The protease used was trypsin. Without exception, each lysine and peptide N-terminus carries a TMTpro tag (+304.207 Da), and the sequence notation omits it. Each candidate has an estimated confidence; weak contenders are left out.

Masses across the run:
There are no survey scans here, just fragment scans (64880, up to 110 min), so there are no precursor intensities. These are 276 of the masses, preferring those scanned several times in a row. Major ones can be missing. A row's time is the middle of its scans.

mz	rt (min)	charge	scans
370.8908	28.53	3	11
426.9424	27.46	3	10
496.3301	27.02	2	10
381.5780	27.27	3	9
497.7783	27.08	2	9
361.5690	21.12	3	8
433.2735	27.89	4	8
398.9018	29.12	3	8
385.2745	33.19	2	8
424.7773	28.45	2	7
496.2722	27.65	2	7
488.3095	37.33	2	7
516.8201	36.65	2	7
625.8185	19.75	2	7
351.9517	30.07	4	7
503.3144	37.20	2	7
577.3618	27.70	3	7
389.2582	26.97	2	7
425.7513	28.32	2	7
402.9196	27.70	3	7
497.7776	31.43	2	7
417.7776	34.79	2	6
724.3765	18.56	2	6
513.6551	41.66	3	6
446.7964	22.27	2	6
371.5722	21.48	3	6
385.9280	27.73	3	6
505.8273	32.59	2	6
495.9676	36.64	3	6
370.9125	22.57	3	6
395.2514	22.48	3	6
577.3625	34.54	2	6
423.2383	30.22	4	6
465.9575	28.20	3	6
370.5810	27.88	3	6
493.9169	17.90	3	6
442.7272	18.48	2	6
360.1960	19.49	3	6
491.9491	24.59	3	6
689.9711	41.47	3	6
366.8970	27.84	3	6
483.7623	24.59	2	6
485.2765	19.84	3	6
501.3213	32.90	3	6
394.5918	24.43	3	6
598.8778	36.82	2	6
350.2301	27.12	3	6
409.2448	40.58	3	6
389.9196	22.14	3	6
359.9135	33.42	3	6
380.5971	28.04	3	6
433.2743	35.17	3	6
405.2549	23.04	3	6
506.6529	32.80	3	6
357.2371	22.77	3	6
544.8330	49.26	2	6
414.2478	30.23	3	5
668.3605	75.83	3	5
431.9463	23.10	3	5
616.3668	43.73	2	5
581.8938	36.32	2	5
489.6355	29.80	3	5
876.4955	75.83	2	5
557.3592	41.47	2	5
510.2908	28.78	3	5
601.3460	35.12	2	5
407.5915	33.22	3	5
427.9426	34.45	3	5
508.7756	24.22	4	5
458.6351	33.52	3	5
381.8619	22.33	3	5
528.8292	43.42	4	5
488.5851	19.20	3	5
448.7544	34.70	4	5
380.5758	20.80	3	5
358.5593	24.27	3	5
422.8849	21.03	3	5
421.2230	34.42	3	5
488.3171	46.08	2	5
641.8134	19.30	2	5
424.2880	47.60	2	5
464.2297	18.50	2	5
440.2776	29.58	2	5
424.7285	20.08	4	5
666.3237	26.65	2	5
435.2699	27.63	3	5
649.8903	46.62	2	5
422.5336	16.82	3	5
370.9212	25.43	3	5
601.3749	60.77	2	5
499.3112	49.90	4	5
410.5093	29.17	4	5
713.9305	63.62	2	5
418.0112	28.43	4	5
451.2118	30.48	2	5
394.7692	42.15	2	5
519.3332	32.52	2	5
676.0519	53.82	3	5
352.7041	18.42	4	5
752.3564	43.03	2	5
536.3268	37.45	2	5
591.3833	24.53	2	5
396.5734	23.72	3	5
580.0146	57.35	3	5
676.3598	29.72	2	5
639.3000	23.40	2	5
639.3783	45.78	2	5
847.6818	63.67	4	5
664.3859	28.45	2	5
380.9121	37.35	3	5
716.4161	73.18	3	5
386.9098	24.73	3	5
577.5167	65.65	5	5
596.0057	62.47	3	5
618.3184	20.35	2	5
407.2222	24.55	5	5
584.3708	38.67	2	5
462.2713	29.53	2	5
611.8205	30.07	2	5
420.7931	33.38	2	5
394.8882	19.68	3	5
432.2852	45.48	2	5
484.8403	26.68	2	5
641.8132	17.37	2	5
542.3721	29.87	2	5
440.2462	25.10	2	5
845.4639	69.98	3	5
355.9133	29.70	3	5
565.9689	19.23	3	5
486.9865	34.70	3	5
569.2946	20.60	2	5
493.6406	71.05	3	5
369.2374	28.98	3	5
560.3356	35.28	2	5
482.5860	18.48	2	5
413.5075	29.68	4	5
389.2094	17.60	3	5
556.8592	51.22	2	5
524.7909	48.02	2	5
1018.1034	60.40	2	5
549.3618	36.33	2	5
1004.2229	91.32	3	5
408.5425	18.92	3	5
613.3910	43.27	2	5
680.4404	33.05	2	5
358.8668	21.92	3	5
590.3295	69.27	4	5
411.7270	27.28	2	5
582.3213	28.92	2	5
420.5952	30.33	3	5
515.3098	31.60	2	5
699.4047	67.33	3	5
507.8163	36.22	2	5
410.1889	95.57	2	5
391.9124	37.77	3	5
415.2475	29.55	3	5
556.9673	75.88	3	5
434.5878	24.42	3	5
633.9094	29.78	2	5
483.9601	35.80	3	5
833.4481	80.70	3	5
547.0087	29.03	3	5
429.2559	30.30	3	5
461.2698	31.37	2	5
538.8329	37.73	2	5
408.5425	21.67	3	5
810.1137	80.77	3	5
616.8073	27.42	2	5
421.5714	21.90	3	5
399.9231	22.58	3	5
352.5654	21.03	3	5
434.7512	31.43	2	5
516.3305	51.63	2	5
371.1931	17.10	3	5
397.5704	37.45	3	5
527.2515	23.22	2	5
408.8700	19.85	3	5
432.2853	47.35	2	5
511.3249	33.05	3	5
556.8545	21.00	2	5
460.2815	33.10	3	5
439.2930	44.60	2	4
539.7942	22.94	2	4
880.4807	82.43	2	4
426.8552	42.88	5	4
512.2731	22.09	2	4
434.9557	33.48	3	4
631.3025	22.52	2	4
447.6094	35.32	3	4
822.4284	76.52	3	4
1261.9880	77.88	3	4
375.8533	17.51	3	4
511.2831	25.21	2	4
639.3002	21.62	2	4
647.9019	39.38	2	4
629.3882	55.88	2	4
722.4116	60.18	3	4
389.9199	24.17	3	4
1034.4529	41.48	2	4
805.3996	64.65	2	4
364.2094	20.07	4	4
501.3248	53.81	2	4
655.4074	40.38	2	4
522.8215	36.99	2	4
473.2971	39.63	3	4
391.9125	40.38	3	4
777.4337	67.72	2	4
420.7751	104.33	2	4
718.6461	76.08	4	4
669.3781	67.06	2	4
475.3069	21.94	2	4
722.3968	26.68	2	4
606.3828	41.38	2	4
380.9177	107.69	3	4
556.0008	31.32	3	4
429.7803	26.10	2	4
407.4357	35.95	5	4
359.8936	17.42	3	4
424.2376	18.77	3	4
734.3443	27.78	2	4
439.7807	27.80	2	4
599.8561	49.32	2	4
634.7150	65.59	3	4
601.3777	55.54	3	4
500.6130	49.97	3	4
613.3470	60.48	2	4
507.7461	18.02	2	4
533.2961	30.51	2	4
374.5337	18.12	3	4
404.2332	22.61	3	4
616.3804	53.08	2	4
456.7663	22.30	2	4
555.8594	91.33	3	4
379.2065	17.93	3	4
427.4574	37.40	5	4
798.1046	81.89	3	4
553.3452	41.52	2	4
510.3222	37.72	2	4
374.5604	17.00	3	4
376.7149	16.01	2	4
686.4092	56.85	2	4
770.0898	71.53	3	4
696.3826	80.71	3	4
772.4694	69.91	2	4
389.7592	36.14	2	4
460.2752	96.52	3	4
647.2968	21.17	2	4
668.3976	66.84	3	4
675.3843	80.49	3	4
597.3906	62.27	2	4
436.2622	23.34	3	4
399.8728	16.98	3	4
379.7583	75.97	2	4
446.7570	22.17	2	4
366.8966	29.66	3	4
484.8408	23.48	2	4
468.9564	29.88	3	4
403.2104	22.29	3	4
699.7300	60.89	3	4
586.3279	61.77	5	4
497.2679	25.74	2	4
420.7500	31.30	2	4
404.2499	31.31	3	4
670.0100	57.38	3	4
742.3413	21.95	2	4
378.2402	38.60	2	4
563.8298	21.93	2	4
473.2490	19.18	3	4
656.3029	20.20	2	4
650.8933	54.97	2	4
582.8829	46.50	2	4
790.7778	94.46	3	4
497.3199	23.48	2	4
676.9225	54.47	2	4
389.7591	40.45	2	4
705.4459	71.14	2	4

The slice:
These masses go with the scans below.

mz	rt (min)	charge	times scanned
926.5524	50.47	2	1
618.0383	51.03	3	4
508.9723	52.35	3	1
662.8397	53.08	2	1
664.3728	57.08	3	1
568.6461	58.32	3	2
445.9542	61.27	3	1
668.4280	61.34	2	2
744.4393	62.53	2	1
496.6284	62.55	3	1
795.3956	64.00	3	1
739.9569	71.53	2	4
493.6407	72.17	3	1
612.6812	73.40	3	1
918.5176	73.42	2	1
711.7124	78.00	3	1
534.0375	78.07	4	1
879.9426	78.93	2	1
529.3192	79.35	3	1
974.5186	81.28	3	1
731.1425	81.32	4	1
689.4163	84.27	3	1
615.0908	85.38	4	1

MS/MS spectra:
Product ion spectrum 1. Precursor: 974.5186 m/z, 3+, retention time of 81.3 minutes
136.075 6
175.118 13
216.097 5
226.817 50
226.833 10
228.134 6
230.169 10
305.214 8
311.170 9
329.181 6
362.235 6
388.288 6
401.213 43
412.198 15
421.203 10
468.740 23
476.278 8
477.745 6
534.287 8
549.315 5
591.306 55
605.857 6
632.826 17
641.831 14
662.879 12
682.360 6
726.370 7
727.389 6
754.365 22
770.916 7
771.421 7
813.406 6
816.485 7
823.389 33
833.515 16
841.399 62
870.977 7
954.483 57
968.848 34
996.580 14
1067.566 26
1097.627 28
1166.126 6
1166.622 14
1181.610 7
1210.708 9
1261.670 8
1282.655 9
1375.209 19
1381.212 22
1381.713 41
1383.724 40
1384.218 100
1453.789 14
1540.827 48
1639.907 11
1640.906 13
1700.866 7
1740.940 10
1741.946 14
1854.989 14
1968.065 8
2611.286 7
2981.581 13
Candidate: GNDYSILNTVSENLTYKPER
Reliability: 0.99
Runners-up: none in contention
Marked peaks:
136.075 6 imm. Y
175.118 13 y1+
216.097 5 int. NT
226.817 50 ?
226.833 10 ?
228.134 6 int. LN
230.169 10 ?
305.214 8 cleaved tag
311.170 9 int. LNT-H2O
329.181 6 int. LNT
362.235 6 b1+
388.288 6 ?
401.213 43 y3+
412.198 15 ?
421.203 10 ?
468.740 23 ?
476.278 8 b2+
477.745 6 ?
534.287 8 ?
549.315 5 y6++
591.306 55 b3+
605.857 6 y7++
632.826 17 ?
641.831 14 ?
662.879 12 y8++
682.360 6 ?
726.370 7 a4+
727.389 6 ?
754.365 22 b4+
770.916 7 y10++
771.421 7 y10++ M+1
813.406 6 a5+
816.485 7 y4-NH3+
823.389 33 b5-H2O+
833.515 16 y4+
841.399 62 b5+
870.977 7 y12++
954.483 57 b6+
968.848 34 prec-NH3+++
996.580 14 y5+
1067.566 26 b7+
1097.627 28 y6+
1166.126 6 y17++
1166.622 14 y17++ M+1
1181.610 7 b8+
1210.708 9 y7+
1261.670 8 ?
1282.655 9 b9+
1375.209 19 ?
1381.212 22 ?
1381.713 41 b10+
1383.724 40 ?
1384.218 100 ?
1453.789 14 y9+
1540.827 48 y10+
1639.907 11 y11+
1640.906 13 y11+ M+1
1700.866 7 ?
1740.940 10 y12+
1741.946 14 y12+ M+1
1854.989 14 y13+
1968.065 8 y14+
2611.286 7 ?
2981.581 13 ?

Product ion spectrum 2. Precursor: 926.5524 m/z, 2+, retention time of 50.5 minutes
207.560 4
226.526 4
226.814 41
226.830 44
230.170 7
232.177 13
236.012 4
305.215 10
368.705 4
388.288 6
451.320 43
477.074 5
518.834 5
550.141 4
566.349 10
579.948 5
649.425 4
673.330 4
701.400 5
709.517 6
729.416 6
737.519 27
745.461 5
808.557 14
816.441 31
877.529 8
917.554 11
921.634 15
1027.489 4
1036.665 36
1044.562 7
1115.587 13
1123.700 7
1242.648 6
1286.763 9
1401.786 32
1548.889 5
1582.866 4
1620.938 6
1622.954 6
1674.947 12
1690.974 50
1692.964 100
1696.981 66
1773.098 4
Candidate: KALDSYDK
Reliability: 0.99
Runners-up: none in contention
Marked peaks:
207.560 4 ?
226.526 4 ?
226.814 41 ?
226.830 44 ?
230.170 7 ?
232.177 13 ?
236.012 4 ?
305.215 10 cleaved tag
368.705 4 ?
388.288 6 ?
451.320 43 y1+
477.074 5 ?
518.834 5 b4++
550.141 4 ?
566.349 10 y2+
579.948 5 ?
649.425 4 ?
673.330 4 ?
701.400 5 b7++
709.517 6 a1+
729.416 6 y3+
737.519 27 b1+
745.461 5 ?
808.557 14 b2+
816.441 31 y4+
877.529 8 ?
917.554 11 prec-H2O++
921.634 15 b3+
1027.489 4 ?
1036.665 36 b4+
1044.562 7 y6+
1115.587 13 y7+
1123.700 7 b5+
1242.648 6 ?
1286.763 9 b6+
1401.786 32 b7+
1548.889 5 ?
1582.866 4 ?
1620.938 6 ?
1622.954 6 ?
1674.947 12 ?
1690.974 50 ?
1692.964 100 ?
1696.981 66 ?
1773.098 4 ?

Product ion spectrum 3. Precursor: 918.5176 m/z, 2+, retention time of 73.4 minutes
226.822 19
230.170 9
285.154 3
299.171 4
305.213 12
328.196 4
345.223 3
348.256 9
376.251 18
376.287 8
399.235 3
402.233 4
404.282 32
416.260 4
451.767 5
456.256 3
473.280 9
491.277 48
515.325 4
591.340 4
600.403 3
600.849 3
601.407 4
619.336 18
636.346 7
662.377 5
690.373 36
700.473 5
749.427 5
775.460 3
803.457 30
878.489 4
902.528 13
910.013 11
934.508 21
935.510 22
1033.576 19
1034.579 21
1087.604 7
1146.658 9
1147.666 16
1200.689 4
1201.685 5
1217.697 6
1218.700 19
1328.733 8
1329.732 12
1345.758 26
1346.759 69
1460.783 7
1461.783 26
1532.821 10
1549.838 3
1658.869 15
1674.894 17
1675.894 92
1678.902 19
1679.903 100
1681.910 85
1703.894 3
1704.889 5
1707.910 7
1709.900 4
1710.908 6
Candidate: ADQAIVGQLYGAGIR
Reliability: 0.99
Runners-up: none in contention
Marked peaks:
226.822 19 ?
230.170 9 ?
285.154 3 int. VGQ
299.171 4 int. GQL
305.213 12 cleaved tag
328.196 4 y3-NH3+
345.223 3 y3+
348.256 9 a1+
376.251 18 b1+
376.287 8 ?
399.235 3 y4-NH3+
402.233 4 ?
404.282 32 ?
416.260 4 y4+
451.767 5 ?
456.256 3 y5-NH3+
473.280 9 y5+
491.277 48 b2+
515.325 4 ?
591.340 4 a3+
600.403 3 ?
600.849 3 ?
601.407 4 ?
619.336 18 b3+
636.346 7 y6+
662.377 5 a4+
690.373 36 b4+
700.473 5 ?
749.427 5 y7+
775.460 3 a5+
803.457 30 b5+
878.489 4 ?
902.528 13 b6+
910.013 11 ?
934.508 21 y9+
935.510 22 y9+ M+1
1033.576 19 y10+
1034.579 21 y10+ M+1
1087.604 7 b8+
1146.658 9 y11+
1147.666 16 ?
1200.689 4 b9+
1201.685 5 b9+ M+1
1217.697 6 y12+
1218.700 19 ?
1328.733 8 y13-NH3+
1329.732 12 y13-NH3+ M+1
1345.758 26 y13+
1346.759 69 ?
1460.783 7 y14+
1461.783 26 ?
1532.821 10 ?
1549.838 3 ?
1658.869 15 ?
1674.894 17 ?
1675.894 92 ?
1678.902 19 ?
1679.903 100 ?
1681.910 85 ?
1703.894 3 ?
1704.889 5 ?
1707.910 7 ?
1709.900 4 ?
1710.908 6 ?

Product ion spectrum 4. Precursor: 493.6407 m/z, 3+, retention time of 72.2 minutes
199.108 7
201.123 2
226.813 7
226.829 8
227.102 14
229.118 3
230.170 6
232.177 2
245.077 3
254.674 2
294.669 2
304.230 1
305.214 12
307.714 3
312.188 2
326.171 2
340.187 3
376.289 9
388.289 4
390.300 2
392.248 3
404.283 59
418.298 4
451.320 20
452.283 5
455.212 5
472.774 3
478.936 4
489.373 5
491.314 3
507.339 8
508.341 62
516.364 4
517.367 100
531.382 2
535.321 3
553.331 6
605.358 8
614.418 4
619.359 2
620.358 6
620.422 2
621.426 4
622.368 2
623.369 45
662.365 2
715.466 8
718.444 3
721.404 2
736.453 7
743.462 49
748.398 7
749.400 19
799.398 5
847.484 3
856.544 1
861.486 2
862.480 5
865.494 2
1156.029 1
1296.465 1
Candidate: VLPELN(deam)GK
Reliability: 0.98
Runners-up: none in contention
Marked peaks:
199.108 7 int. PE-CO
201.123 2 int. LN(deam)-CO
226.813 7 ?
226.829 8 ?
227.102 14 int. PE
229.118 3 int. LN(deam)
230.170 6 ?
232.177 2 ?
245.077 3 ?
254.674 2 y2++
294.669 2 ?
304.230 1 ?
305.214 12 cleaved tag
307.714 3 ?
312.188 2 y3++
326.171 2 ?
340.187 3 int. LPE
376.289 9 a1+
388.289 4 ?
390.300 2 ?
392.248 3 ?
404.283 59 b1+
418.298 4 ?
451.320 20 y1+
452.283 5 ?
455.212 5 int. PELN(deam)
472.774 3 y6-H2O++
478.936 4 ?
489.373 5 a2+
491.314 3 y2-NH3+
507.339 8 ?
508.341 62 y2+
516.364 4 ?
517.367 100 b2+
531.382 2 ?
535.321 3 ?
553.331 6 ?
605.358 8 y3-H2O+
614.418 4 b3+
619.359 2 ?
620.358 6 ?
620.422 2 ?
621.426 4 ?
622.368 2 ?
623.369 45 y3+
662.365 2 ?
715.466 8 a4+
718.444 3 y4-H2O+
721.404 2 ?
736.453 7 y4+
743.462 49 b4+
748.398 7 ?
749.400 19 ?
799.398 5 ?
847.484 3 y5-H2O+
856.544 1 b5+
861.486 2 ?
862.480 5 ?
865.494 2 y5+
1156.029 1 ?
1296.465 1 ?

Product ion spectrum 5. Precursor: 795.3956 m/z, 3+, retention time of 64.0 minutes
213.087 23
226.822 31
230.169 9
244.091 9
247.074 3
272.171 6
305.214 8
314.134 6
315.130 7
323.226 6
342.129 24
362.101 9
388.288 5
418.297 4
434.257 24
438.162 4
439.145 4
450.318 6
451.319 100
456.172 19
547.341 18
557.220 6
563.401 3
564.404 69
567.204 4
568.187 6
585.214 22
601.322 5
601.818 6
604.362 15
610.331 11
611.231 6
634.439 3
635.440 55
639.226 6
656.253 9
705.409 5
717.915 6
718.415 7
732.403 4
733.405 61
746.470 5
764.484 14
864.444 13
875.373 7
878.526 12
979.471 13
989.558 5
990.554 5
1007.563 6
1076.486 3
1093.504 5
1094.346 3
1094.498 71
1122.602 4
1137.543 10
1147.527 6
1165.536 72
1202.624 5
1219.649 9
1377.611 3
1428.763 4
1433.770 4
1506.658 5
Candidate: ELGEMDDAPDENEALK
Reliability: 0.99
Runners-up: none in contention
Marked peaks:
213.087 23 int. PD
226.822 31 ?
230.169 9 ?
244.091 9 int. EN
247.074 3 int. MD
272.171 6 ?
305.214 8 cleaved tag
314.134 6 ?
315.130 7 int. NEA
323.226 6 ?
342.129 24 int. PDE
362.101 9 int. MDD
388.288 5 ?
418.297 4 ?
434.257 24 b1+
438.162 4 ?
439.145 4 ?
450.318 6 ?
451.319 100 y1+
456.172 19 int. PDEN
547.341 18 b2+
557.220 6 ?
563.401 3 ?
564.404 69 y2+
567.204 4 ?
568.187 6 ?
585.214 22 int. PDENE
601.322 5 y8-H2O++
601.818 6 y8-NH3++
604.362 15 b3+
610.331 11 y8++
611.231 6 ?
634.439 3 ?
635.440 55 y3+
639.226 6 ?
656.253 9 int. PDENEA
705.409 5 a4+
717.915 6 ?
718.415 7 ?
732.403 4 ?
733.405 61 b4+
746.470 5 y4-H2O+
764.484 14 y4+
864.444 13 b5+
875.373 7 ?
878.526 12 y5+
979.471 13 b6+
989.558 5 y6-H2O+
990.554 5 y6-H2O+ M+1
1007.563 6 y6+
1076.486 3 b7-H2O+
1093.504 5 ?
1094.346 3 ?
1094.498 71 b7+
1122.602 4 y7+
1137.543 10 a8+
1147.527 6 b8-H2O+
1165.536 72 b8+
1202.624 5 y8-NH3+
1219.649 9 y8+
1377.611 3 b10+
1428.763 4 ?
1433.770 4 ?
1506.658 5 b11+

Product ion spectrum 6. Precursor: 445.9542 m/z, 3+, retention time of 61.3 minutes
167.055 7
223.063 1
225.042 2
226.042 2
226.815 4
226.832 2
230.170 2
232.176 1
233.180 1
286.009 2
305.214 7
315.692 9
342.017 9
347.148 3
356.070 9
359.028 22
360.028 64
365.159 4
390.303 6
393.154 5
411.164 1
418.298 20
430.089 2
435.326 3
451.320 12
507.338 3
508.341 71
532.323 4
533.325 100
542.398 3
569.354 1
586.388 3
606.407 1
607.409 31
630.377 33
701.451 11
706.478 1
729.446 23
Candidate: LDPVVGK
Reliability: 0.99
Runners-up: none in contention
Marked peaks:
167.055 7 ?
223.063 1 ?
225.042 2 ?
226.042 2 ?
226.815 4 ?
226.832 2 ?
230.170 2 ?
232.176 1 ?
233.180 1 ?
286.009 2 ?
305.214 7 cleaved tag
315.692 9 ?
342.017 9 ?
347.148 3 ?
356.070 9 ?
359.028 22 ?
360.028 64 ?
365.159 4 ?
390.303 6 a1+
393.154 5 ?
411.164 1 ?
418.298 20 b1+
430.089 2 ?
435.326 3 ?
451.320 12 y1+
507.338 3 ?
508.341 71 y2+
532.323 4 ?
533.325 100 b2+
542.398 3 ?
569.354 1 ?
586.388 3 ?
606.407 1 ?
607.409 31 y3+
630.377 33 b3+
701.451 11 a4+
706.478 1 y4+
729.446 23 b4+

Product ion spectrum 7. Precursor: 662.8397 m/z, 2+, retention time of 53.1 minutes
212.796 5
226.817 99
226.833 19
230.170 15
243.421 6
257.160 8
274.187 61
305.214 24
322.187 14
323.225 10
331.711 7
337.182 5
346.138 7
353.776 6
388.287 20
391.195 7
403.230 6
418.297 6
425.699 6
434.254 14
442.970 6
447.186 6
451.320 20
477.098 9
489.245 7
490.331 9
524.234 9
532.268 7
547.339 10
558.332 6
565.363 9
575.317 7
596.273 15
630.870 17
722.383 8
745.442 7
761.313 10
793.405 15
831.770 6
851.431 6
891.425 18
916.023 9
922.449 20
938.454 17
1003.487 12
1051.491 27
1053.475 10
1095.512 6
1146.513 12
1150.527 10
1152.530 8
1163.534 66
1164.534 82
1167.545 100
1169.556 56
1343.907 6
Candidate: EIDMEEVR
Reliability: 0.99
Runners-up: none in contention
Marked peaks:
212.796 5 ?
226.817 99 ?
226.833 19 ?
230.170 15 ?
243.421 6 ?
257.160 8 y2-NH3+
274.187 61 y2+
305.214 24 cleaved tag
322.187 14 ?
323.225 10 ?
331.711 7 ?
337.182 5 ?
346.138 7 ?
353.776 6 ?
388.287 20 ?
391.195 7 ?
403.230 6 y3+
418.297 6 ?
425.699 6 ?
434.254 14 b1+
442.970 6 ?
447.186 6 ?
451.320 20 ?
477.098 9 ?
489.245 7 ?
490.331 9 ?
524.234 9 ?
532.268 7 y4+
547.339 10 b2+
558.332 6 ?
565.363 9 ?
575.317 7 ?
596.273 15 ?
630.870 17 ?
722.383 8 ?
745.442 7 ?
761.313 10 y6-NH3+
793.405 15 b4+
831.770 6 ?
851.431 6 ?
891.425 18 y7+
916.023 9 ?
922.449 20 b5+
938.454 17 ?
1003.487 12 ?
1051.491 27 b6+
1053.475 10 ?
1095.512 6 ?
1146.513 12 ?
1150.527 10 ?
1152.530 8 ?
1163.534 66 ?
1164.534 82 ?
1167.545 100 ?
1169.556 56 ?
1343.907 6 ?

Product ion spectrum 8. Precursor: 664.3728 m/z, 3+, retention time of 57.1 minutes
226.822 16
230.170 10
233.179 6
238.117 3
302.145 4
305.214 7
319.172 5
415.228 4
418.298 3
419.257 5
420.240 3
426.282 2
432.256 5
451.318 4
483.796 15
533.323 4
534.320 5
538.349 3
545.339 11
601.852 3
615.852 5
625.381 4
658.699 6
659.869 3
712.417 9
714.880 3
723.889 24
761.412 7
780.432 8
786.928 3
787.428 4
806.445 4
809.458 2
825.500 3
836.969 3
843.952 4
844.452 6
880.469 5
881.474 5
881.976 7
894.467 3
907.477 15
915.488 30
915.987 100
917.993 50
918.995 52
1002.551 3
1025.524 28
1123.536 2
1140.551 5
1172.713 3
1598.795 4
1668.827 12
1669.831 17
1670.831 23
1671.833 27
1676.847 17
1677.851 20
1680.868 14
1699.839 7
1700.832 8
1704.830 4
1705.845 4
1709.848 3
Candidate: NKDTYSEILGSR
Reliability: 0.99
Runners-up: none in contention
Marked peaks:
226.822 16 ?
230.170 10 ?
233.179 6 ?
238.117 3 ?
302.145 4 y3-NH3+
305.214 7 cleaved tag
319.172 5 y3+
415.228 4 y4-NH3+
418.298 3 ?
419.257 5 b1+
420.240 3 ?
426.282 2 b2++
432.256 5 y4+
451.318 4 ?
483.796 15 b3++
533.323 4 ?
534.320 5 b4++
538.349 3 ?
545.339 11 y5+
601.852 3 ?
615.852 5 b5++
625.381 4 ?
658.699 6 prec-NH3+++
659.869 3 ?
712.417 9 ?
714.880 3 b7-H2O++
723.889 24 b7++
761.412 7 y7+
780.432 8 b8++
786.928 3 y11++
787.428 4 y11++ M+1
806.445 4 ?
809.458 2 ?
825.500 3 ?
836.969 3 b9++
843.952 4 ?
844.452 6 ?
880.469 5 ?
881.474 5 ?
881.976 7 ?
894.467 3 ?
907.477 15 ?
915.488 30 ?
915.987 100 ?
917.993 50 ?
918.995 52 ?
1002.551 3 ?
1025.524 28 y9+
1123.536 2 ?
1140.551 5 y10+
1172.713 3 ?
1598.795 4 ?
1668.827 12 ?
1669.831 17 ?
1670.831 23 ?
1671.833 27 ?
1676.847 17 ?
1677.851 20 ?
1680.868 14 ?
1699.839 7 ?
1700.832 8 ?
1704.830 4 ?
1705.845 4 ?
1709.848 3 ?

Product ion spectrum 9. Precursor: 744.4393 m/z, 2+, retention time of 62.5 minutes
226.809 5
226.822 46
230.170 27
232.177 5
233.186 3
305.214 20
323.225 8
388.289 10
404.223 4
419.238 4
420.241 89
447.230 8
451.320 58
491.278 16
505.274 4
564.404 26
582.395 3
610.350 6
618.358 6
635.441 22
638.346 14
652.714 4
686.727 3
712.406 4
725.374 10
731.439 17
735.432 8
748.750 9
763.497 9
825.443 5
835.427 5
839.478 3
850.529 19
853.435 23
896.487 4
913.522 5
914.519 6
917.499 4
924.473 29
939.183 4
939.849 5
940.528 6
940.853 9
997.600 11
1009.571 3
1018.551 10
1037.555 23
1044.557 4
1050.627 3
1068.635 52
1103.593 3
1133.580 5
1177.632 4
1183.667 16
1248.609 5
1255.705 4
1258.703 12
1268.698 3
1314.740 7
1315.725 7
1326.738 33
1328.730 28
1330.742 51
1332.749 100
Candidate: N(deam)AFSQALK
Reliability: 0.99
Runners-up: none in contention
Marked peaks:
226.809 5 ?
226.822 46 ?
230.170 27 ?
232.177 5 ?
233.186 3 ?
305.214 20 cleaved tag
323.225 8 ?
388.289 10 ?
404.223 4 ?
419.238 4 ?
420.241 89 b1+
447.230 8 ?
451.320 58 y1+
491.278 16 b2+
505.274 4 ?
564.404 26 y2+
582.395 3 ?
610.350 6 a3+
618.358 6 ?
635.441 22 y3+
638.346 14 b3+
652.714 4 ?
686.727 3 ?
712.406 4 ?
725.374 10 b4+
731.439 17 ?
735.432 8 prec-H2O++
748.750 9 ?
763.497 9 y4+
825.443 5 a5+
835.427 5 b5-H2O+
839.478 3 ?
850.529 19 y5+
853.435 23 b5+
896.487 4 ?
913.522 5 ?
914.519 6 ?
917.499 4 ?
924.473 29 b6+
939.183 4 ?
939.849 5 ?
940.528 6 ?
940.853 9 ?
997.600 11 y6+
1009.571 3 ?
1018.551 10 ?
1037.555 23 b7+
1044.557 4 ?
1050.627 3 y7-H2O+
1068.635 52 y7+
1103.593 3 ?
1133.580 5 ?
1177.632 4 ?
1183.667 16 ?
1248.609 5 ?
1255.705 4 ?
1258.703 12 ?
1268.698 3 ?
1314.740 7 ?
1315.725 7 ?
1326.738 33 ?
1328.730 28 ?
1330.742 51 ?
1332.749 100 ?

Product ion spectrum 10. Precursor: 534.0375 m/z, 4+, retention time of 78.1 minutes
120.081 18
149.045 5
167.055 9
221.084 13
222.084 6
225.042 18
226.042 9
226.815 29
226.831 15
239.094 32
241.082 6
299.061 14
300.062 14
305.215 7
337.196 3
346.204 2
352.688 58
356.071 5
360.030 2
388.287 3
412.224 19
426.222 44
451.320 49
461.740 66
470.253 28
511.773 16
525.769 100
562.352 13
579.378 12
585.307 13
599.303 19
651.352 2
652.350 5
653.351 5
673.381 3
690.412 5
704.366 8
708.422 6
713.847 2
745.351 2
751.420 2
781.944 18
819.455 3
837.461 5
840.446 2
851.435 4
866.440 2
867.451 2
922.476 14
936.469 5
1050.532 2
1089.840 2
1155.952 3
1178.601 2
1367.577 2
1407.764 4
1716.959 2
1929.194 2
Candidate: FHDFAQFVEEQK
Reliability: 0.99
Runners-up: none in contention
Marked peaks:
120.081 18 imm. F
149.045 5 ?
167.055 9 ?
221.084 13 ?
222.084 6 ?
225.042 18 ?
226.042 9 ?
226.815 29 ?
226.831 15 ?
239.094 32 ?
241.082 6 ?
299.061 14 ?
300.062 14 ?
305.215 7 cleaved tag
337.196 3 ?
346.204 2 y3-NH3++
352.688 58 b3++
356.071 5 ?
360.030 2 ?
388.287 3 ?
412.224 19 ?
426.222 44 b4++
451.320 49 y1+
461.740 66 b5++
470.253 28 ?
511.773 16 ?
525.769 100 b6++
562.352 13 y2-NH3+
579.378 12 y2+
585.307 13 ?
599.303 19 b7++
651.352 2 ?
652.350 5 ?
653.351 5 ?
673.381 3 ?
690.412 5 y3-H2O+
704.366 8 b3+
708.422 6 y3+
713.847 2 ?
745.351 2 ?
751.420 2 ?
781.944 18 ?
819.455 3 y4-H2O+
837.461 5 y4+
840.446 2 ?
851.435 4 b4+
866.440 2 ?
867.451 2 ?
922.476 14 b5+
936.469 5 ?
1050.532 2 b6+
1089.840 2 ?
1155.952 3 ?
1178.601 2 ?
1367.577 2 ?
1407.764 4 ?
1716.959 2 ?
1929.194 2 ?

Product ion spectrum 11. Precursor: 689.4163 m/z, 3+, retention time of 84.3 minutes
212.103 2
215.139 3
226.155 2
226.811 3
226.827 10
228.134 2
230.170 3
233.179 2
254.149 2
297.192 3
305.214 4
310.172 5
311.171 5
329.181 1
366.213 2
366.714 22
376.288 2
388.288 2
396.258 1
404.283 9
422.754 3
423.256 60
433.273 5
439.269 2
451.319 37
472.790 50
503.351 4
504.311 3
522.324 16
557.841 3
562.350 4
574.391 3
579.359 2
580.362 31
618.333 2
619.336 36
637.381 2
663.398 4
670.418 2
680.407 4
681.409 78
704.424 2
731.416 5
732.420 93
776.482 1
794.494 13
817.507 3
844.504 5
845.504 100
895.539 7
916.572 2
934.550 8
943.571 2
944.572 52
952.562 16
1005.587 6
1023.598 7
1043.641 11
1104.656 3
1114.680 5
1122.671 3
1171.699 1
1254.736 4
Candidate: QADLLVVAGTITEK
Reliability: 0.99
Runners-up: none in contention
Marked peaks:
212.103 2 ?
215.139 3 int. TI
226.155 2 ?
226.811 3 ?
226.827 10 ?
228.134 2 int. VAG
230.170 3 ?
233.179 2 ?
254.149 2 ?
297.192 3 ?
305.214 4 cleaved tag
310.172 5 ?
311.171 5 ?
329.181 1 int. VAGT
366.213 2 ?
366.714 22 ?
376.288 2 ?
388.288 2 ?
396.258 1 ?
404.283 9 ?
422.754 3 ?
423.256 60 ?
433.273 5 b1+
439.269 2 y5-H2O++
451.319 37 y1+
472.790 50 ?
503.351 4 ?
504.311 3 b2+
522.324 16 ?
557.841 3 ?
562.350 4 y2-H2O+
574.391 3 ?
579.359 2 ?
580.362 31 y2+
618.333 2 ?
619.336 36 b3+
637.381 2 ?
663.398 4 y3-H2O+
670.418 2 ?
680.407 4 ?
681.409 78 y3+
704.424 2 a4+
731.416 5 ?
732.420 93 b4+
776.482 1 y4-H2O+
794.494 13 y4+
817.507 3 a5+
844.504 5 ?
845.504 100 b5+
895.539 7 y5+
916.572 2 a6+
934.550 8 y6-H2O+
943.571 2 ?
944.572 52 b6+
952.562 16 y6+
1005.587 6 y7-H2O+
1023.598 7 y7+
1043.641 11 b7+
1104.656 3 y8-H2O+
1114.680 5 b8+
1122.671 3 y8+
1171.699 1 b9+
1254.736 4 b10-H2O+

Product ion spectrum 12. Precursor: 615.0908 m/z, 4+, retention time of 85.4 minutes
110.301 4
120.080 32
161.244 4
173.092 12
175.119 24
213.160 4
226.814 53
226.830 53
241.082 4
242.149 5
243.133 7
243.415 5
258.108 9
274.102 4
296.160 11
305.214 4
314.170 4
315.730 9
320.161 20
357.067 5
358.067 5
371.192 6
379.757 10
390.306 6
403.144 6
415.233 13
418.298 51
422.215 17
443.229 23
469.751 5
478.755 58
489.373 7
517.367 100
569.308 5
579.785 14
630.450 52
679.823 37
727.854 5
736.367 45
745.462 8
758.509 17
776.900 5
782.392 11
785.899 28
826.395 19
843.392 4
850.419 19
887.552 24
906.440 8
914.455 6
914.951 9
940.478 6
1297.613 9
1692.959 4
Candidate: IVIQEVLEASDIPYRHDR
Reliability: 0.99
Runners-up: none in contention
Marked peaks:
110.301 4 ?
120.080 32 ?
161.244 4 ?
173.092 12 ?
175.119 24 y1+
213.160 4 int. VI
226.814 53 ?
226.830 53 ?
241.082 4 ?
242.149 5 int. IQ
243.133 7 int. LE
243.415 5 ?
258.108 9 int. QE
274.102 4 int. ASD
296.160 11 int. LEA-H2O
305.214 4 cleaved tag
314.170 4 int. LEA
315.730 9 ?
320.161 20 ?
357.067 5 ?
358.067 5 ?
371.192 6 int. IQE
379.757 10 ?
390.306 6 a1+
403.144 6 int. EASD
415.233 13 ?
418.298 51 b1+
422.215 17 y6++
443.229 23 ?
469.751 5 y7-H2O++
478.755 58 y7++
489.373 7 a2+
517.367 100 b2+
569.308 5 ?
579.785 14 y9++
630.450 52 b3+
679.823 37 y11++
727.854 5 y12-NH3++
736.367 45 y12++
745.462 8 ?
758.509 17 b4+
776.900 5 y13-H2O++
782.392 11 ?
785.899 28 y13++
826.395 19 y6-NH3+
843.392 4 ?
850.419 19 y14++
887.552 24 b5+
906.440 8 ?
914.455 6 y15++
914.951 9 y15++ M+1
940.478 6 ?
1297.613 9 ?
1692.959 4 ?

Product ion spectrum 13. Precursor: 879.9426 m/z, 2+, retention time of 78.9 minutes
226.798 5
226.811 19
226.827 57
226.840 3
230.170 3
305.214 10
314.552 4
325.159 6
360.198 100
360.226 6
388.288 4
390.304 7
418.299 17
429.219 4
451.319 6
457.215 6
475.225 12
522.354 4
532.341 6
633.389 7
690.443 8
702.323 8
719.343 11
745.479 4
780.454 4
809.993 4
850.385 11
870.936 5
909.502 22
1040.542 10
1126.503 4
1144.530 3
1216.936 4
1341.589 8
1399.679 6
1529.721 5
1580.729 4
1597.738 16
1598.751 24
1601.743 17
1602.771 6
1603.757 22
Candidate: INTFEMPFN(deam)GQR
Reliability: 0.99
Runners-up: none in contention
Marked peaks:
226.798 5 ?
226.811 19 ?
226.827 57 ?
226.840 3 ?
230.170 3 ?
305.214 10 cleaved tag
314.552 4 ?
325.159 6 ?
360.198 100 y3+
360.226 6 ?
388.288 4 ?
390.304 7 a1+
418.299 17 b1+
429.219 4 ?
451.319 6 ?
457.215 6 y4-H2O+
475.225 12 y4+
522.354 4 ?
532.341 6 b2+
633.389 7 b3+
690.443 8 ?
702.323 8 y6-NH3+
719.343 11 y6+
745.479 4 ?
780.454 4 b4+
809.993 4 ?
850.385 11 y7+
870.936 5 prec-H2O++
909.502 22 b5+
1040.542 10 b6+
1126.503 4 y9+
1144.530 3 ?
1216.936 4 ?
1341.589 8 y11+
1399.679 6 b9+
1529.721 5 ?
1580.729 4 ?
1597.738 16 ?
1598.751 24 ?
1601.743 17 ?
1602.771 6 ?
1603.757 22 ?

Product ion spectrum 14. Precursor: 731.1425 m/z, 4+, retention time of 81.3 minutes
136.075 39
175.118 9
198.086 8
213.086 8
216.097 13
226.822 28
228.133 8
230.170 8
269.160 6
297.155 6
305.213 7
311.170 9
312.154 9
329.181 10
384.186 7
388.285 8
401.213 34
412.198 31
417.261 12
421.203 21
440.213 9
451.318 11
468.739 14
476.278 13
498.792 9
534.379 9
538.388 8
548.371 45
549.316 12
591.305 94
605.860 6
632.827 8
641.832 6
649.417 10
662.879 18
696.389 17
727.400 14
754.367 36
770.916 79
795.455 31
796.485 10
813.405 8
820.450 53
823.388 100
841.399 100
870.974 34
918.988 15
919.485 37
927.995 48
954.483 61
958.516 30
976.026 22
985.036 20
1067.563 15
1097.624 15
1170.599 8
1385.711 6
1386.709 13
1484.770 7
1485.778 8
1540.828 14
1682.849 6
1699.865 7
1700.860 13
The same neutral mass as scan 1, in a different charge state and at about the same time. Recurring here: that scan's y3+, y6+, y6++, y7++, y8++, y10+, y10++ and y12++.
Candidate: GNDYSILNTVSENLTYKPER
Reliability: 0.99
Runners-up: none in contention
Marked peaks:
136.075 39 imm. Y
175.118 9 y1+
198.086 8 int. NT-H2O
213.086 8 ?
216.097 13 int. NT
226.822 28 ?
228.133 8 int. LN
230.170 8 ?
269.160 6 ?
297.155 6 ?
305.213 7 cleaved tag
311.170 9 int. LNT-H2O
312.154 9 ?
329.181 10 int. LNT
384.186 7 y3-NH3+
388.285 8 ?
401.213 34 y3+
412.198 31 ?
417.261 12 y4++
421.203 21 ?
440.213 9 ?
451.318 11 ?
468.739 14 ?
476.278 13 b2+
498.792 9 y5++
534.379 9 ?
538.388 8 ?
548.371 45 ?
549.316 12 y6++
591.305 94 b3+
605.860 6 y7++
632.827 8 ?
641.832 6 ?
649.417 10 ?
662.879 18 y8++
696.389 17 ?
727.400 14 y9++
754.367 36 b4+
770.916 79 y10++
795.455 31 ?
796.485 10 ?
813.405 8 a5+
820.450 53 y11++
823.388 100 b5-H2O+
841.399 100 b5+
870.974 34 y12++
918.988 15 y13-H2O++
919.485 37 y13-NH3++
927.995 48 y13++
954.483 61 b6+
958.516 30 ?
976.026 22 y14-NH3++
985.036 20 ?
1067.563 15 b7+
1097.624 15 y6+
1170.599 8 ?
1385.711 6 ?
1386.709 13 ?
1484.770 7 ?
1485.778 8 ?
1540.828 14 y10+
1682.849 6 ?
1699.865 7 ?
1700.860 13 ?

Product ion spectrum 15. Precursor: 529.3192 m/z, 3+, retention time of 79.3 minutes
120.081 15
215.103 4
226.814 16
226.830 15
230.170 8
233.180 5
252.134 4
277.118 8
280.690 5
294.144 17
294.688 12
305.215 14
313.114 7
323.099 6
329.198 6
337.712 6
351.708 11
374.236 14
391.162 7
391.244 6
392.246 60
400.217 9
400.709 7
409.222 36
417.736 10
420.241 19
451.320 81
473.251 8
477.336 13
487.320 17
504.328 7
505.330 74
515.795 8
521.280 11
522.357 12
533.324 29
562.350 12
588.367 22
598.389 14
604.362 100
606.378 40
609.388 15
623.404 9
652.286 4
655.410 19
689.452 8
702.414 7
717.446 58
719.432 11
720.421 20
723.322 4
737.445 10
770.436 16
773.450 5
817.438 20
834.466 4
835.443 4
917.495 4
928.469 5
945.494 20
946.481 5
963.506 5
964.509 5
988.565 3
Candidate: DIALVDGFK
Reliability: 0.99
Runners-up: none in contention
Marked peaks:
120.081 15 imm. F
215.103 4 int. VD
226.814 16 ?
226.830 15 ?
230.170 8 ?
233.180 5 ?
252.134 4 ?
277.118 8 ?
280.690 5 ?
294.144 17 ?
294.688 12 ?
305.215 14 cleaved tag
313.114 7 ?
323.099 6 ?
329.198 6 ?
337.712 6 ?
351.708 11 ?
374.236 14 ?
391.162 7 ?
391.244 6 ?
392.246 60 a1+
400.217 9 ?
400.709 7 ?
409.222 36 ?
417.736 10 ?
420.241 19 b1+
451.320 81 y1+
473.251 8 ?
477.336 13 ?
487.320 17 ?
504.328 7 ?
505.330 74 a2+
515.795 8 ?
521.280 11 ?
522.357 12 ?
533.324 29 b2+
562.350 12 ?
588.367 22 ?
598.389 14 y2+
604.362 100 b3+
606.378 40 ?
609.388 15 ?
623.404 9 ?
652.286 4 ?
655.410 19 y3+
689.452 8 a4+
702.414 7 ?
717.446 58 b4+
719.432 11 ?
720.421 20 ?
723.322 4 ?
737.445 10 ?
770.436 16 y4+
773.450 5 ?
817.438 20 ?
834.466 4 ?
835.443 4 ?
917.495 4 ?
928.469 5 ?
945.494 20 ?
946.481 5 ?
963.506 5 ?
964.509 5 ?
988.565 3 b7+

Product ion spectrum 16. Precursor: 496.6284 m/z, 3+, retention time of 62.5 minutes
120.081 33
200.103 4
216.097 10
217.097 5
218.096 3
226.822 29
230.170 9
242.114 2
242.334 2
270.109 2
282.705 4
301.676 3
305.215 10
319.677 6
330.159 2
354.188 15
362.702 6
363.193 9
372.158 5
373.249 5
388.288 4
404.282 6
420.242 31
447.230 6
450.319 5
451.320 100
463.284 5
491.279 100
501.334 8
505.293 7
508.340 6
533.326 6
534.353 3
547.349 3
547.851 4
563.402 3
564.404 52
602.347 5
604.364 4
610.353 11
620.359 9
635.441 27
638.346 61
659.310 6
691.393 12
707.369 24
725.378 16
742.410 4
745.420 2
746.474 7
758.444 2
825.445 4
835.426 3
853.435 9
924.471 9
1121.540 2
The same neutral mass as scan 9, in a different charge state and at about the same time. Recurring here: scan 9's b2+, b3+, b4+, b5+, b6+, y1+, y2+ and y3+.
Candidate: N(deam)AFSQALK
Reliability: 0.99
Runners-up: none in contention
Marked peaks:
120.081 33 imm. F
200.103 4 int. QA
216.097 10 int. SQ
217.097 5 ?
218.096 3 ?
226.822 29 ?
230.170 9 ?
242.114 2 ?
242.334 2 ?
270.109 2 ?
282.705 4 y2++
301.676 3 ?
305.215 10 cleaved tag
319.677 6 ?
330.159 2 ?
354.188 15 ?
362.702 6 ?
363.193 9 ?
372.158 5 ?
373.249 5 ?
388.288 4 ?
404.282 6 ?
420.242 31 b1+
447.230 6 ?
450.319 5 ?
451.320 100 y1+
463.284 5 a2+
491.279 100 b2+
501.334 8 ?
505.293 7 ?
508.340 6 ?
533.326 6 ?
534.353 3 ?
547.349 3 ?
547.851 4 ?
563.402 3 ?
564.404 52 y2+
602.347 5 ?
604.364 4 ?
610.353 11 a3+
620.359 9 ?
635.441 27 y3+
638.346 61 b3+
659.310 6 ?
691.393 12 ?
707.369 24 b4-H2O+
725.378 16 b4+
742.410 4 ?
745.420 2 ?
746.474 7 y4-NH3+
758.444 2 ?
825.445 4 a5+
835.426 3 b5-H2O+
853.435 9 b5+
924.471 9 b6+
1121.540 2 ?

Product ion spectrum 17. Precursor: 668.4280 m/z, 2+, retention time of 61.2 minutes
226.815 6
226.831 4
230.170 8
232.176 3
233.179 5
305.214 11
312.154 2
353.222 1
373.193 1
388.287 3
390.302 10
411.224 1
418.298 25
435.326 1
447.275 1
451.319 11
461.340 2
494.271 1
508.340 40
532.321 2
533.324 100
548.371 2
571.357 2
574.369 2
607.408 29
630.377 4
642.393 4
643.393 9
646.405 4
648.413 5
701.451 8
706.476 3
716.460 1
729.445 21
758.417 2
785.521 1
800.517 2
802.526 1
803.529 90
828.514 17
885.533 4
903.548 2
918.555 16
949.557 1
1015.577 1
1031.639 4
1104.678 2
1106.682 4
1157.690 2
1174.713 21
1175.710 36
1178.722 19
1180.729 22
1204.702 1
Same neutral mass as scan 6, in a different charge state and at about the same time. Recurring here: that scan's b1+, b2+, b3+, b4+, y1+, y2+, y3+ and y4+.
Candidate: LDPVVGK
Reliability: 0.99
Runners-up: none in contention
Marked peaks:
226.815 6 ?
226.831 4 ?
230.170 8 ?
232.176 3 ?
233.179 5 ?
305.214 11 cleaved tag
312.154 2 int. DPV
353.222 1 ?
373.193 1 ?
388.287 3 ?
390.302 10 a1+
411.224 1 int. DPVV
418.298 25 b1+
435.326 1 ?
447.275 1 ?
451.319 11 y1+
461.340 2 ?
494.271 1 ?
508.340 40 y2+
532.321 2 ?
533.324 100 b2+
548.371 2 ?
571.357 2 ?
574.369 2 ?
607.408 29 y3+
630.377 4 b3+
642.393 4 ?
643.393 9 ?
646.405 4 ?
648.413 5 ?
701.451 8 a4+
706.476 3 y4+
716.460 1 ?
729.445 21 b4+
758.417 2 ?
785.521 1 ?
800.517 2 a5+
802.526 1 ?
803.529 90 y5+
828.514 17 b5+
885.533 4 b6+
903.548 2 ?
918.555 16 y6+
949.557 1 ?
1015.577 1 ?
1031.639 4 ?
1104.678 2 ?
1106.682 4 ?
1157.690 2 ?
1174.713 21 ?
1175.710 36 ?
1178.722 19 ?
1180.729 22 ?
1204.702 1 ?

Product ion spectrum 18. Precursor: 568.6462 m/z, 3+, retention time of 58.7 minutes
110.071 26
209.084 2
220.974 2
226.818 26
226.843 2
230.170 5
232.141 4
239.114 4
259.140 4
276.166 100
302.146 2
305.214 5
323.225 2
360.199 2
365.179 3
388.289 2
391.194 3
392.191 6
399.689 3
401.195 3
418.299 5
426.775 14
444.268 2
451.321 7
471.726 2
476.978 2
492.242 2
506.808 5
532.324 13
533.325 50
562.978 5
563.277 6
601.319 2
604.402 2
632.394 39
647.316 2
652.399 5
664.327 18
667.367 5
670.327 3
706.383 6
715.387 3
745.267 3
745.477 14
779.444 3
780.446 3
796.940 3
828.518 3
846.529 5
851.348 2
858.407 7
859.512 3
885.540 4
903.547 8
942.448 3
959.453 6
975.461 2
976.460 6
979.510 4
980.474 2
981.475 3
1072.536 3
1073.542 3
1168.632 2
Candidate: LDVLTGHTATN(deam)TR
Reliability: 0.99
Runners-up: none in contention
Marked peaks:
110.071 26 imm. H
209.084 2 ?
220.974 2 ?
226.818 26 ?
226.843 2 ?
230.170 5 ?
232.141 4 ?
239.114 4 int. HT
259.140 4 y2-NH3+
276.166 100 y2+
302.146 2 ?
305.214 5 cleaved tag
323.225 2 ?
360.199 2 ?
365.179 3 ?
388.289 2 ?
391.194 3 y3+
392.191 6 y7-H2O++
399.689 3 ?
401.195 3 y7++
418.299 5 b1+
426.775 14 ?
444.268 2 ?
451.321 7 ?
471.726 2 ?
476.978 2 ?
492.242 2 y4+
506.808 5 ?
532.324 13 ?
533.325 50 b2+
562.978 5 ?
563.277 6 y5+
601.319 2 ?
604.402 2 a3+
632.394 39 b3+
647.316 2 ?
652.399 5 ?
664.327 18 y6+
667.367 5 ?
670.327 3 ?
706.383 6 ?
715.387 3 ?
745.267 3 ?
745.477 14 b4+
779.444 3 ?
780.446 3 ?
796.940 3 ?
828.518 3 b5-H2O+
846.529 5 b5+
851.348 2 ?
858.407 7 y8+
859.512 3 ?
885.540 4 b6-H2O+
903.547 8 b6+
942.448 3 ?
959.453 6 y9+
975.461 2 ?
976.460 6 ?
979.510 4 ?
980.474 2 ?
981.475 3 ?
1072.536 3 y10+
1073.542 3 y10+ M+1
1168.632 2 ?

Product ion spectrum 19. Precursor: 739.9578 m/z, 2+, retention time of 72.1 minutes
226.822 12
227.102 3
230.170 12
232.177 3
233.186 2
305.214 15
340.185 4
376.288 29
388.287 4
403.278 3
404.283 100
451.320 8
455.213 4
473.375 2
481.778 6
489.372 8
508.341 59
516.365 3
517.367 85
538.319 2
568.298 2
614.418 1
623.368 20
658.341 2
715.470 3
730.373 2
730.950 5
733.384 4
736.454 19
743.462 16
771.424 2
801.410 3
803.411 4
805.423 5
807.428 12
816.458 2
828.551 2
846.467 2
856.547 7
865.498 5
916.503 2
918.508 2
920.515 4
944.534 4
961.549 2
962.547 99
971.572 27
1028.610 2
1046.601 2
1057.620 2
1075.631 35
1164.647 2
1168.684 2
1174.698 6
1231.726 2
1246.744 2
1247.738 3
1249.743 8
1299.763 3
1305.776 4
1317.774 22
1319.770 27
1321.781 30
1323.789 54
Same neutral mass as scan 4, at another charge and at about the same time. The peaks in common include scan 4's b3+, b4+, b5+, y1+, y2+, y3+, y4+ and y5+.
Candidate: VLPELN(deam)GK
Reliability: 0.98
Runners-up: none in contention
Marked peaks:
226.822 12 ?
227.102 3 int. PE
230.170 12 ?
232.177 3 ?
233.186 2 ?
305.214 15 cleaved tag
340.185 4 int. LPE
376.288 29 a1+
388.287 4 ?
403.278 3 ?
404.283 100 b1+
451.320 8 y1+
455.213 4 int. PELN(deam)
473.375 2 ?
481.778 6 y6++
489.372 8 a2+
508.341 59 y2+
516.365 3 ?
517.367 85 b2+
538.319 2 y7++
568.298 2 ?
614.418 1 b3+
623.368 20 y3+
658.341 2 ?
715.470 3 a4+
730.373 2 ?
730.950 5 prec-H2O++
733.384 4 ?
736.454 19 y4+
743.462 16 b4+
771.424 2 ?
801.410 3 ?
803.411 4 ?
805.423 5 ?
807.428 12 ?
816.458 2 ?
828.551 2 a5+
846.467 2 ?
856.547 7 b5+
865.498 5 y5+
916.503 2 ?
918.508 2 ?
920.515 4 ?
944.534 4 y6-H2O+
961.549 2 ?
962.547 99 y6+
971.572 27 b6+
1028.610 2 ?
1046.601 2 ?
1057.620 2 y7-H2O+
1075.631 35 y7+
1164.647 2 ?
1168.684 2 ?
1174.698 6 ?
1231.726 2 ?
1246.744 2 ?
1247.738 3 ?
1249.743 8 ?
1299.763 3 ?
1305.776 4 ?
1317.774 22 ?
1319.770 27 ?
1321.781 30 ?
1323.789 54 ?

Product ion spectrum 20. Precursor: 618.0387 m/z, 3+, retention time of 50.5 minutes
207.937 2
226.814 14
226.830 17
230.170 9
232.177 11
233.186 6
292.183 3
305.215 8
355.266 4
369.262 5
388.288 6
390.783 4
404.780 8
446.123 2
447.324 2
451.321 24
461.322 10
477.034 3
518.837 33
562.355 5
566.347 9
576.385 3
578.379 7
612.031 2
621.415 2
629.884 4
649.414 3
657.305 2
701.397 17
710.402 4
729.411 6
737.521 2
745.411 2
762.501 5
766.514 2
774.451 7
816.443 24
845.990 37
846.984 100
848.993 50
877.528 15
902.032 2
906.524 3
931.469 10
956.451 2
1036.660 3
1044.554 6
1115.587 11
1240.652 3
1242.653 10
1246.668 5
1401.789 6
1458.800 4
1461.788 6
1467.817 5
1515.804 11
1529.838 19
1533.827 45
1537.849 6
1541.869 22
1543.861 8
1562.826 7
The same neutral mass as scan 2, in a different charge state and at about the same time. Shared peaks include scan 2's b7+, b7++, y1+, y2+, y3+, y4+, y6+ and y7+.
Candidate: KALDSYDK
Reliability: 0.99
Runners-up: none in contention
Marked peaks:
207.937 2 ?
226.814 14 ?
226.830 17 ?
230.170 9 ?
232.177 11 ?
233.186 6 ?
292.183 3 ?
305.215 8 cleaved tag
355.266 4 ?
369.262 5 b1++
388.288 6 ?
390.783 4 ?
404.780 8 b2++
446.123 2 ?
447.324 2 ?
451.321 24 y1+
461.322 10 b3++
477.034 3 ?
518.837 33 b4++
562.355 5 b5++
566.347 9 y2+
576.385 3 ?
578.379 7 ?
612.031 2 prec-H2O+++
621.415 2 ?
629.884 4 ?
649.414 3 ?
657.305 2 ?
701.397 17 b7++
710.402 4 ?
729.411 6 y3+
737.521 2 b1+
745.411 2 ?
762.501 5 ?
766.514 2 ?
774.451 7 ?
816.443 24 y4+
845.990 37 ?
846.984 100 ?
848.993 50 ?
877.528 15 ?
902.032 2 ?
906.524 3 ?
931.469 10 y5+
956.451 2 ?
1036.660 3 b4+
1044.554 6 y6+
1115.587 11 y7+
1240.652 3 ?
1242.653 10 ?
1246.668 5 ?
1401.789 6 b7+
1458.800 4 ?
1461.788 6 ?
1467.817 5 ?
1515.804 11 ?
1529.838 19 ?
1533.827 45 ?
1537.849 6 ?
1541.869 22 ?
1543.861 8 ?
1562.826 7 ?

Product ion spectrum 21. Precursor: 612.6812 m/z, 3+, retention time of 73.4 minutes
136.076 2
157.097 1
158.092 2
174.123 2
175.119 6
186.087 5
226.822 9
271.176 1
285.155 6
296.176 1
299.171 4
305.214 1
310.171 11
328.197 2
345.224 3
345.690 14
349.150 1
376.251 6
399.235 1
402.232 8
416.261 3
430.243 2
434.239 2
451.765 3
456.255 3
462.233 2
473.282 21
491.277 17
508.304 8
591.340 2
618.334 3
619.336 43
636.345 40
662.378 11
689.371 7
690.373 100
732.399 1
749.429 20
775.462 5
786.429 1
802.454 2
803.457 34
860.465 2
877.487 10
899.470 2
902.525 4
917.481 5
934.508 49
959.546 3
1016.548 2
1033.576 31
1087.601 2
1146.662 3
Same neutral mass as scan 3, in a different charge state and at about the same time. Shared peaks include scan 3's y3+, y4+, y5+, y6+, y7+, y9+, y10+ and y11+.
Candidate: ADQAIVGQLYGAGIR
Reliability: 0.99
Runners-up: none in contention
Marked peaks:
136.076 2 imm. Y
157.097 1 int. VG
158.092 2 y1-NH3+
174.123 2 ?
175.119 6 y1+
186.087 5 int. GQ
226.822 9 ?
271.176 1 y2-NH3+
285.155 6 int. VGQ
296.176 1 ?
299.171 4 int. GQL
305.214 1 cleaved tag
310.171 11 ?
328.197 2 y3-NH3+
345.224 3 y3+
345.690 14 ?
349.150 1 int. YGAG
376.251 6 b1+
399.235 1 y4-NH3+
402.232 8 ?
416.261 3 y4+
430.243 2 ?
434.239 2 ?
451.765 3 ?
456.255 3 y5-NH3+
462.233 2 int. GQLY
473.282 21 y5+
491.277 17 b2+
508.304 8 ?
591.340 2 a3+
618.334 3 ?
619.336 43 b3+
636.345 40 y6+
662.378 11 a4+
689.371 7 ?
690.373 100 b4+
732.399 1 y7-NH3+
749.429 20 y7+
775.462 5 a5+
786.429 1 b5-NH3+
802.454 2 ?
803.457 34 b5+
860.465 2 y8-NH3+
877.487 10 y8+
899.470 2 ?
902.525 4 b6+
917.481 5 y9-NH3+
934.508 49 y9+
959.546 3 b7+
1016.548 2 y10-NH3+
1033.576 31 y10+
1087.601 2 b8+
1146.662 3 y11+

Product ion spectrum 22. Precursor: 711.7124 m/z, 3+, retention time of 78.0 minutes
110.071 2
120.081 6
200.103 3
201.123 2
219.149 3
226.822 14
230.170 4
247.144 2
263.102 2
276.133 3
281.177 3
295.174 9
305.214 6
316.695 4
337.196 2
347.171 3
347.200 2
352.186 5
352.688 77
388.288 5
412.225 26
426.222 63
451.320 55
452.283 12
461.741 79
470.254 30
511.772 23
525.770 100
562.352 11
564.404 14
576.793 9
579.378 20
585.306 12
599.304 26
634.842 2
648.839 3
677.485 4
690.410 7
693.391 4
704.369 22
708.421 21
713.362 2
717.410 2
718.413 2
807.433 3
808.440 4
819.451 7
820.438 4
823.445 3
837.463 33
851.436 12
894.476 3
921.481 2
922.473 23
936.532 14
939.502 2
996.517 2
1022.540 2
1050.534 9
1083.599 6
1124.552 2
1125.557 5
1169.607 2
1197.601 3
Same neutral mass as scan 10, in a different charge state and at about the same time. Recurring here: that scan's b5++, b6+, b6++, b7++, y1+, y2+, y3+ and y4+.
Candidate: FHDFAQFVEEQK
Reliability: 0.99
Runners-up: none in contention
Marked peaks:
110.071 2 imm. H
120.081 6 imm. F
200.103 3 int. AQ
201.123 2 ?
219.149 3 int. FV-CO
226.822 14 ?
230.170 4 ?
247.144 2 int. FV
263.102 2 int. DF
276.133 3 int. QF
281.177 3 ?
295.174 9 b2++
305.214 6 cleaved tag
316.695 4 ?
337.196 2 ?
347.171 3 int. FAQ
347.200 2 ?
352.186 5 ?
352.688 77 b3++
388.288 5 ?
412.225 26 ?
426.222 63 b4++
451.320 55 y1+
452.283 12 b1+
461.741 79 b5++
470.254 30 ?
511.772 23 ?
525.770 100 b6++
562.352 11 y2-NH3+
564.404 14 ?
576.793 9 ?
579.378 20 y2+
585.306 12 ?
599.304 26 b7++
634.842 2 ?
648.839 3 b8++
677.485 4 ?
690.410 7 y3-H2O+
693.391 4 ?
704.369 22 b3+
708.421 21 y3+
713.362 2 b9++
717.410 2 ?
718.413 2 ?
807.433 3 ?
808.440 4 ?
819.451 7 y4-H2O+
820.438 4 y4-NH3+
823.445 3 a4+
837.463 33 y4+
851.436 12 b4+
894.476 3 a5+
921.481 2 ?
922.473 23 b5+
936.532 14 y5+
939.502 2 ?
996.517 2 ?
1022.540 2 a6+
1050.534 9 b6+
1083.599 6 y6+
1124.552 2 ?
1125.557 5 ?
1169.607 2 a7+
1197.601 3 b7+
Probable co-eluting peptide: M(ox)QLNSTEISELIK, charge 3, m/z 710.74; its peaks: 564.404 -> y2+, 677.485 -> y3+, 693.391 -> b3+, 807.433 -> b4+, 1124.552 -> b7+

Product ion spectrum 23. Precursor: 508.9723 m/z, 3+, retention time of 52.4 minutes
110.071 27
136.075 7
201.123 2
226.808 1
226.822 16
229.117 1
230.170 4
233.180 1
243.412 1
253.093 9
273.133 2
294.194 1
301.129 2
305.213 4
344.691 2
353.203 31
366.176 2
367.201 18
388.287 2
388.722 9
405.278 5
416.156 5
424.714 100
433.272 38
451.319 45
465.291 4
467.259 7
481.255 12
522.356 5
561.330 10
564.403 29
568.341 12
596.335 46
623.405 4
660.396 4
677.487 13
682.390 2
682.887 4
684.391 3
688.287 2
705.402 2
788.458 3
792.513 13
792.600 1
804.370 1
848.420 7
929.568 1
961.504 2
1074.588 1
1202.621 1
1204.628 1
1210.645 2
Candidate: QYHDLIK
Reliability: 0.99
Runners-up: none in contention
Marked peaks:
110.071 27 imm. H
136.075 7 imm. Y
201.123 2 int. DL-CO
226.808 1 ?
226.822 16 ?
229.117 1 int. DL
230.170 4 ?
233.180 1 ?
243.412 1 ?
253.093 9 int. HD
273.133 2 int. YH-CO
294.194 1 ?
301.129 2 int. YH
305.213 4 cleaved tag
344.691 2 ?
353.203 31 ?
366.176 2 int. HDL
367.201 18 b3++
388.287 2 ?
388.722 9 ?
405.278 5 a1+
416.156 5 int. YHD
424.714 100 b4++
433.272 38 b1+
451.319 45 y1+
465.291 4 y5++
467.259 7 ?
481.255 12 b5++
522.356 5 ?
561.330 10 ?
564.403 29 y2+
568.341 12 a2+
596.335 46 b2+
623.405 4 ?
660.396 4 ?
677.487 13 y3+
682.390 2 ?
682.887 4 ?
684.391 3 ?
688.287 2 ?
705.402 2 a3+
788.458 3 ?
792.513 13 y4+
792.600 1 ?
804.370 1 ?
848.420 7 b4+
929.568 1 y5+
961.504 2 b5+
1074.588 1 b6+
1202.621 1 ?
1204.628 1 ?
1210.645 2 ?
Probable co-eluting peptide: AQGVQLTAK, charge 3, m/z 508.65; its peaks: 522.356 -> y2+, 561.330 -> b3+, 623.405 -> y3+, 660.396 -> b4+, 788.458 -> b5+

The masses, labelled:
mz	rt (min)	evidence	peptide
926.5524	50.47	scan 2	KALDSYDK
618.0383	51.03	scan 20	KALDSYDK
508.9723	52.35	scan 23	QYHDLIK
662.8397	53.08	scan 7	EIDMEEVR
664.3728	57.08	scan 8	NKDTYSEILGSR
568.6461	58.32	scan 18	LDVLTGHTATN(deam)TR
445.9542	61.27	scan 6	LDPVVGK
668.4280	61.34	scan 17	LDPVVGK
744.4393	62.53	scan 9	N(deam)AFSQALK
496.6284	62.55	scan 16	N(deam)AFSQALK
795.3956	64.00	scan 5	ELGEMDDAPDENEALK
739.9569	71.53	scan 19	VLPELN(deam)GK
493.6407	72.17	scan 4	VLPELN(deam)GK
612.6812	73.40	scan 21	ADQAIVGQLYGAGIR
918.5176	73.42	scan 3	ADQAIVGQLYGAGIR
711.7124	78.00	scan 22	FHDFAQFVEEQK
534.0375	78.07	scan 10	FHDFAQFVEEQK
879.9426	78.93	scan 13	INTFEMPFN(deam)GQR
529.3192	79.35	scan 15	DIALVDGFK
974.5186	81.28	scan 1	GNDYSILNTVSENLTYKPER
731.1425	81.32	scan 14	GNDYSILNTVSENLTYKPER
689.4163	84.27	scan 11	QADLLVVAGTITEK
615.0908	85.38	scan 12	IVIQEVLEASDIPYRHDR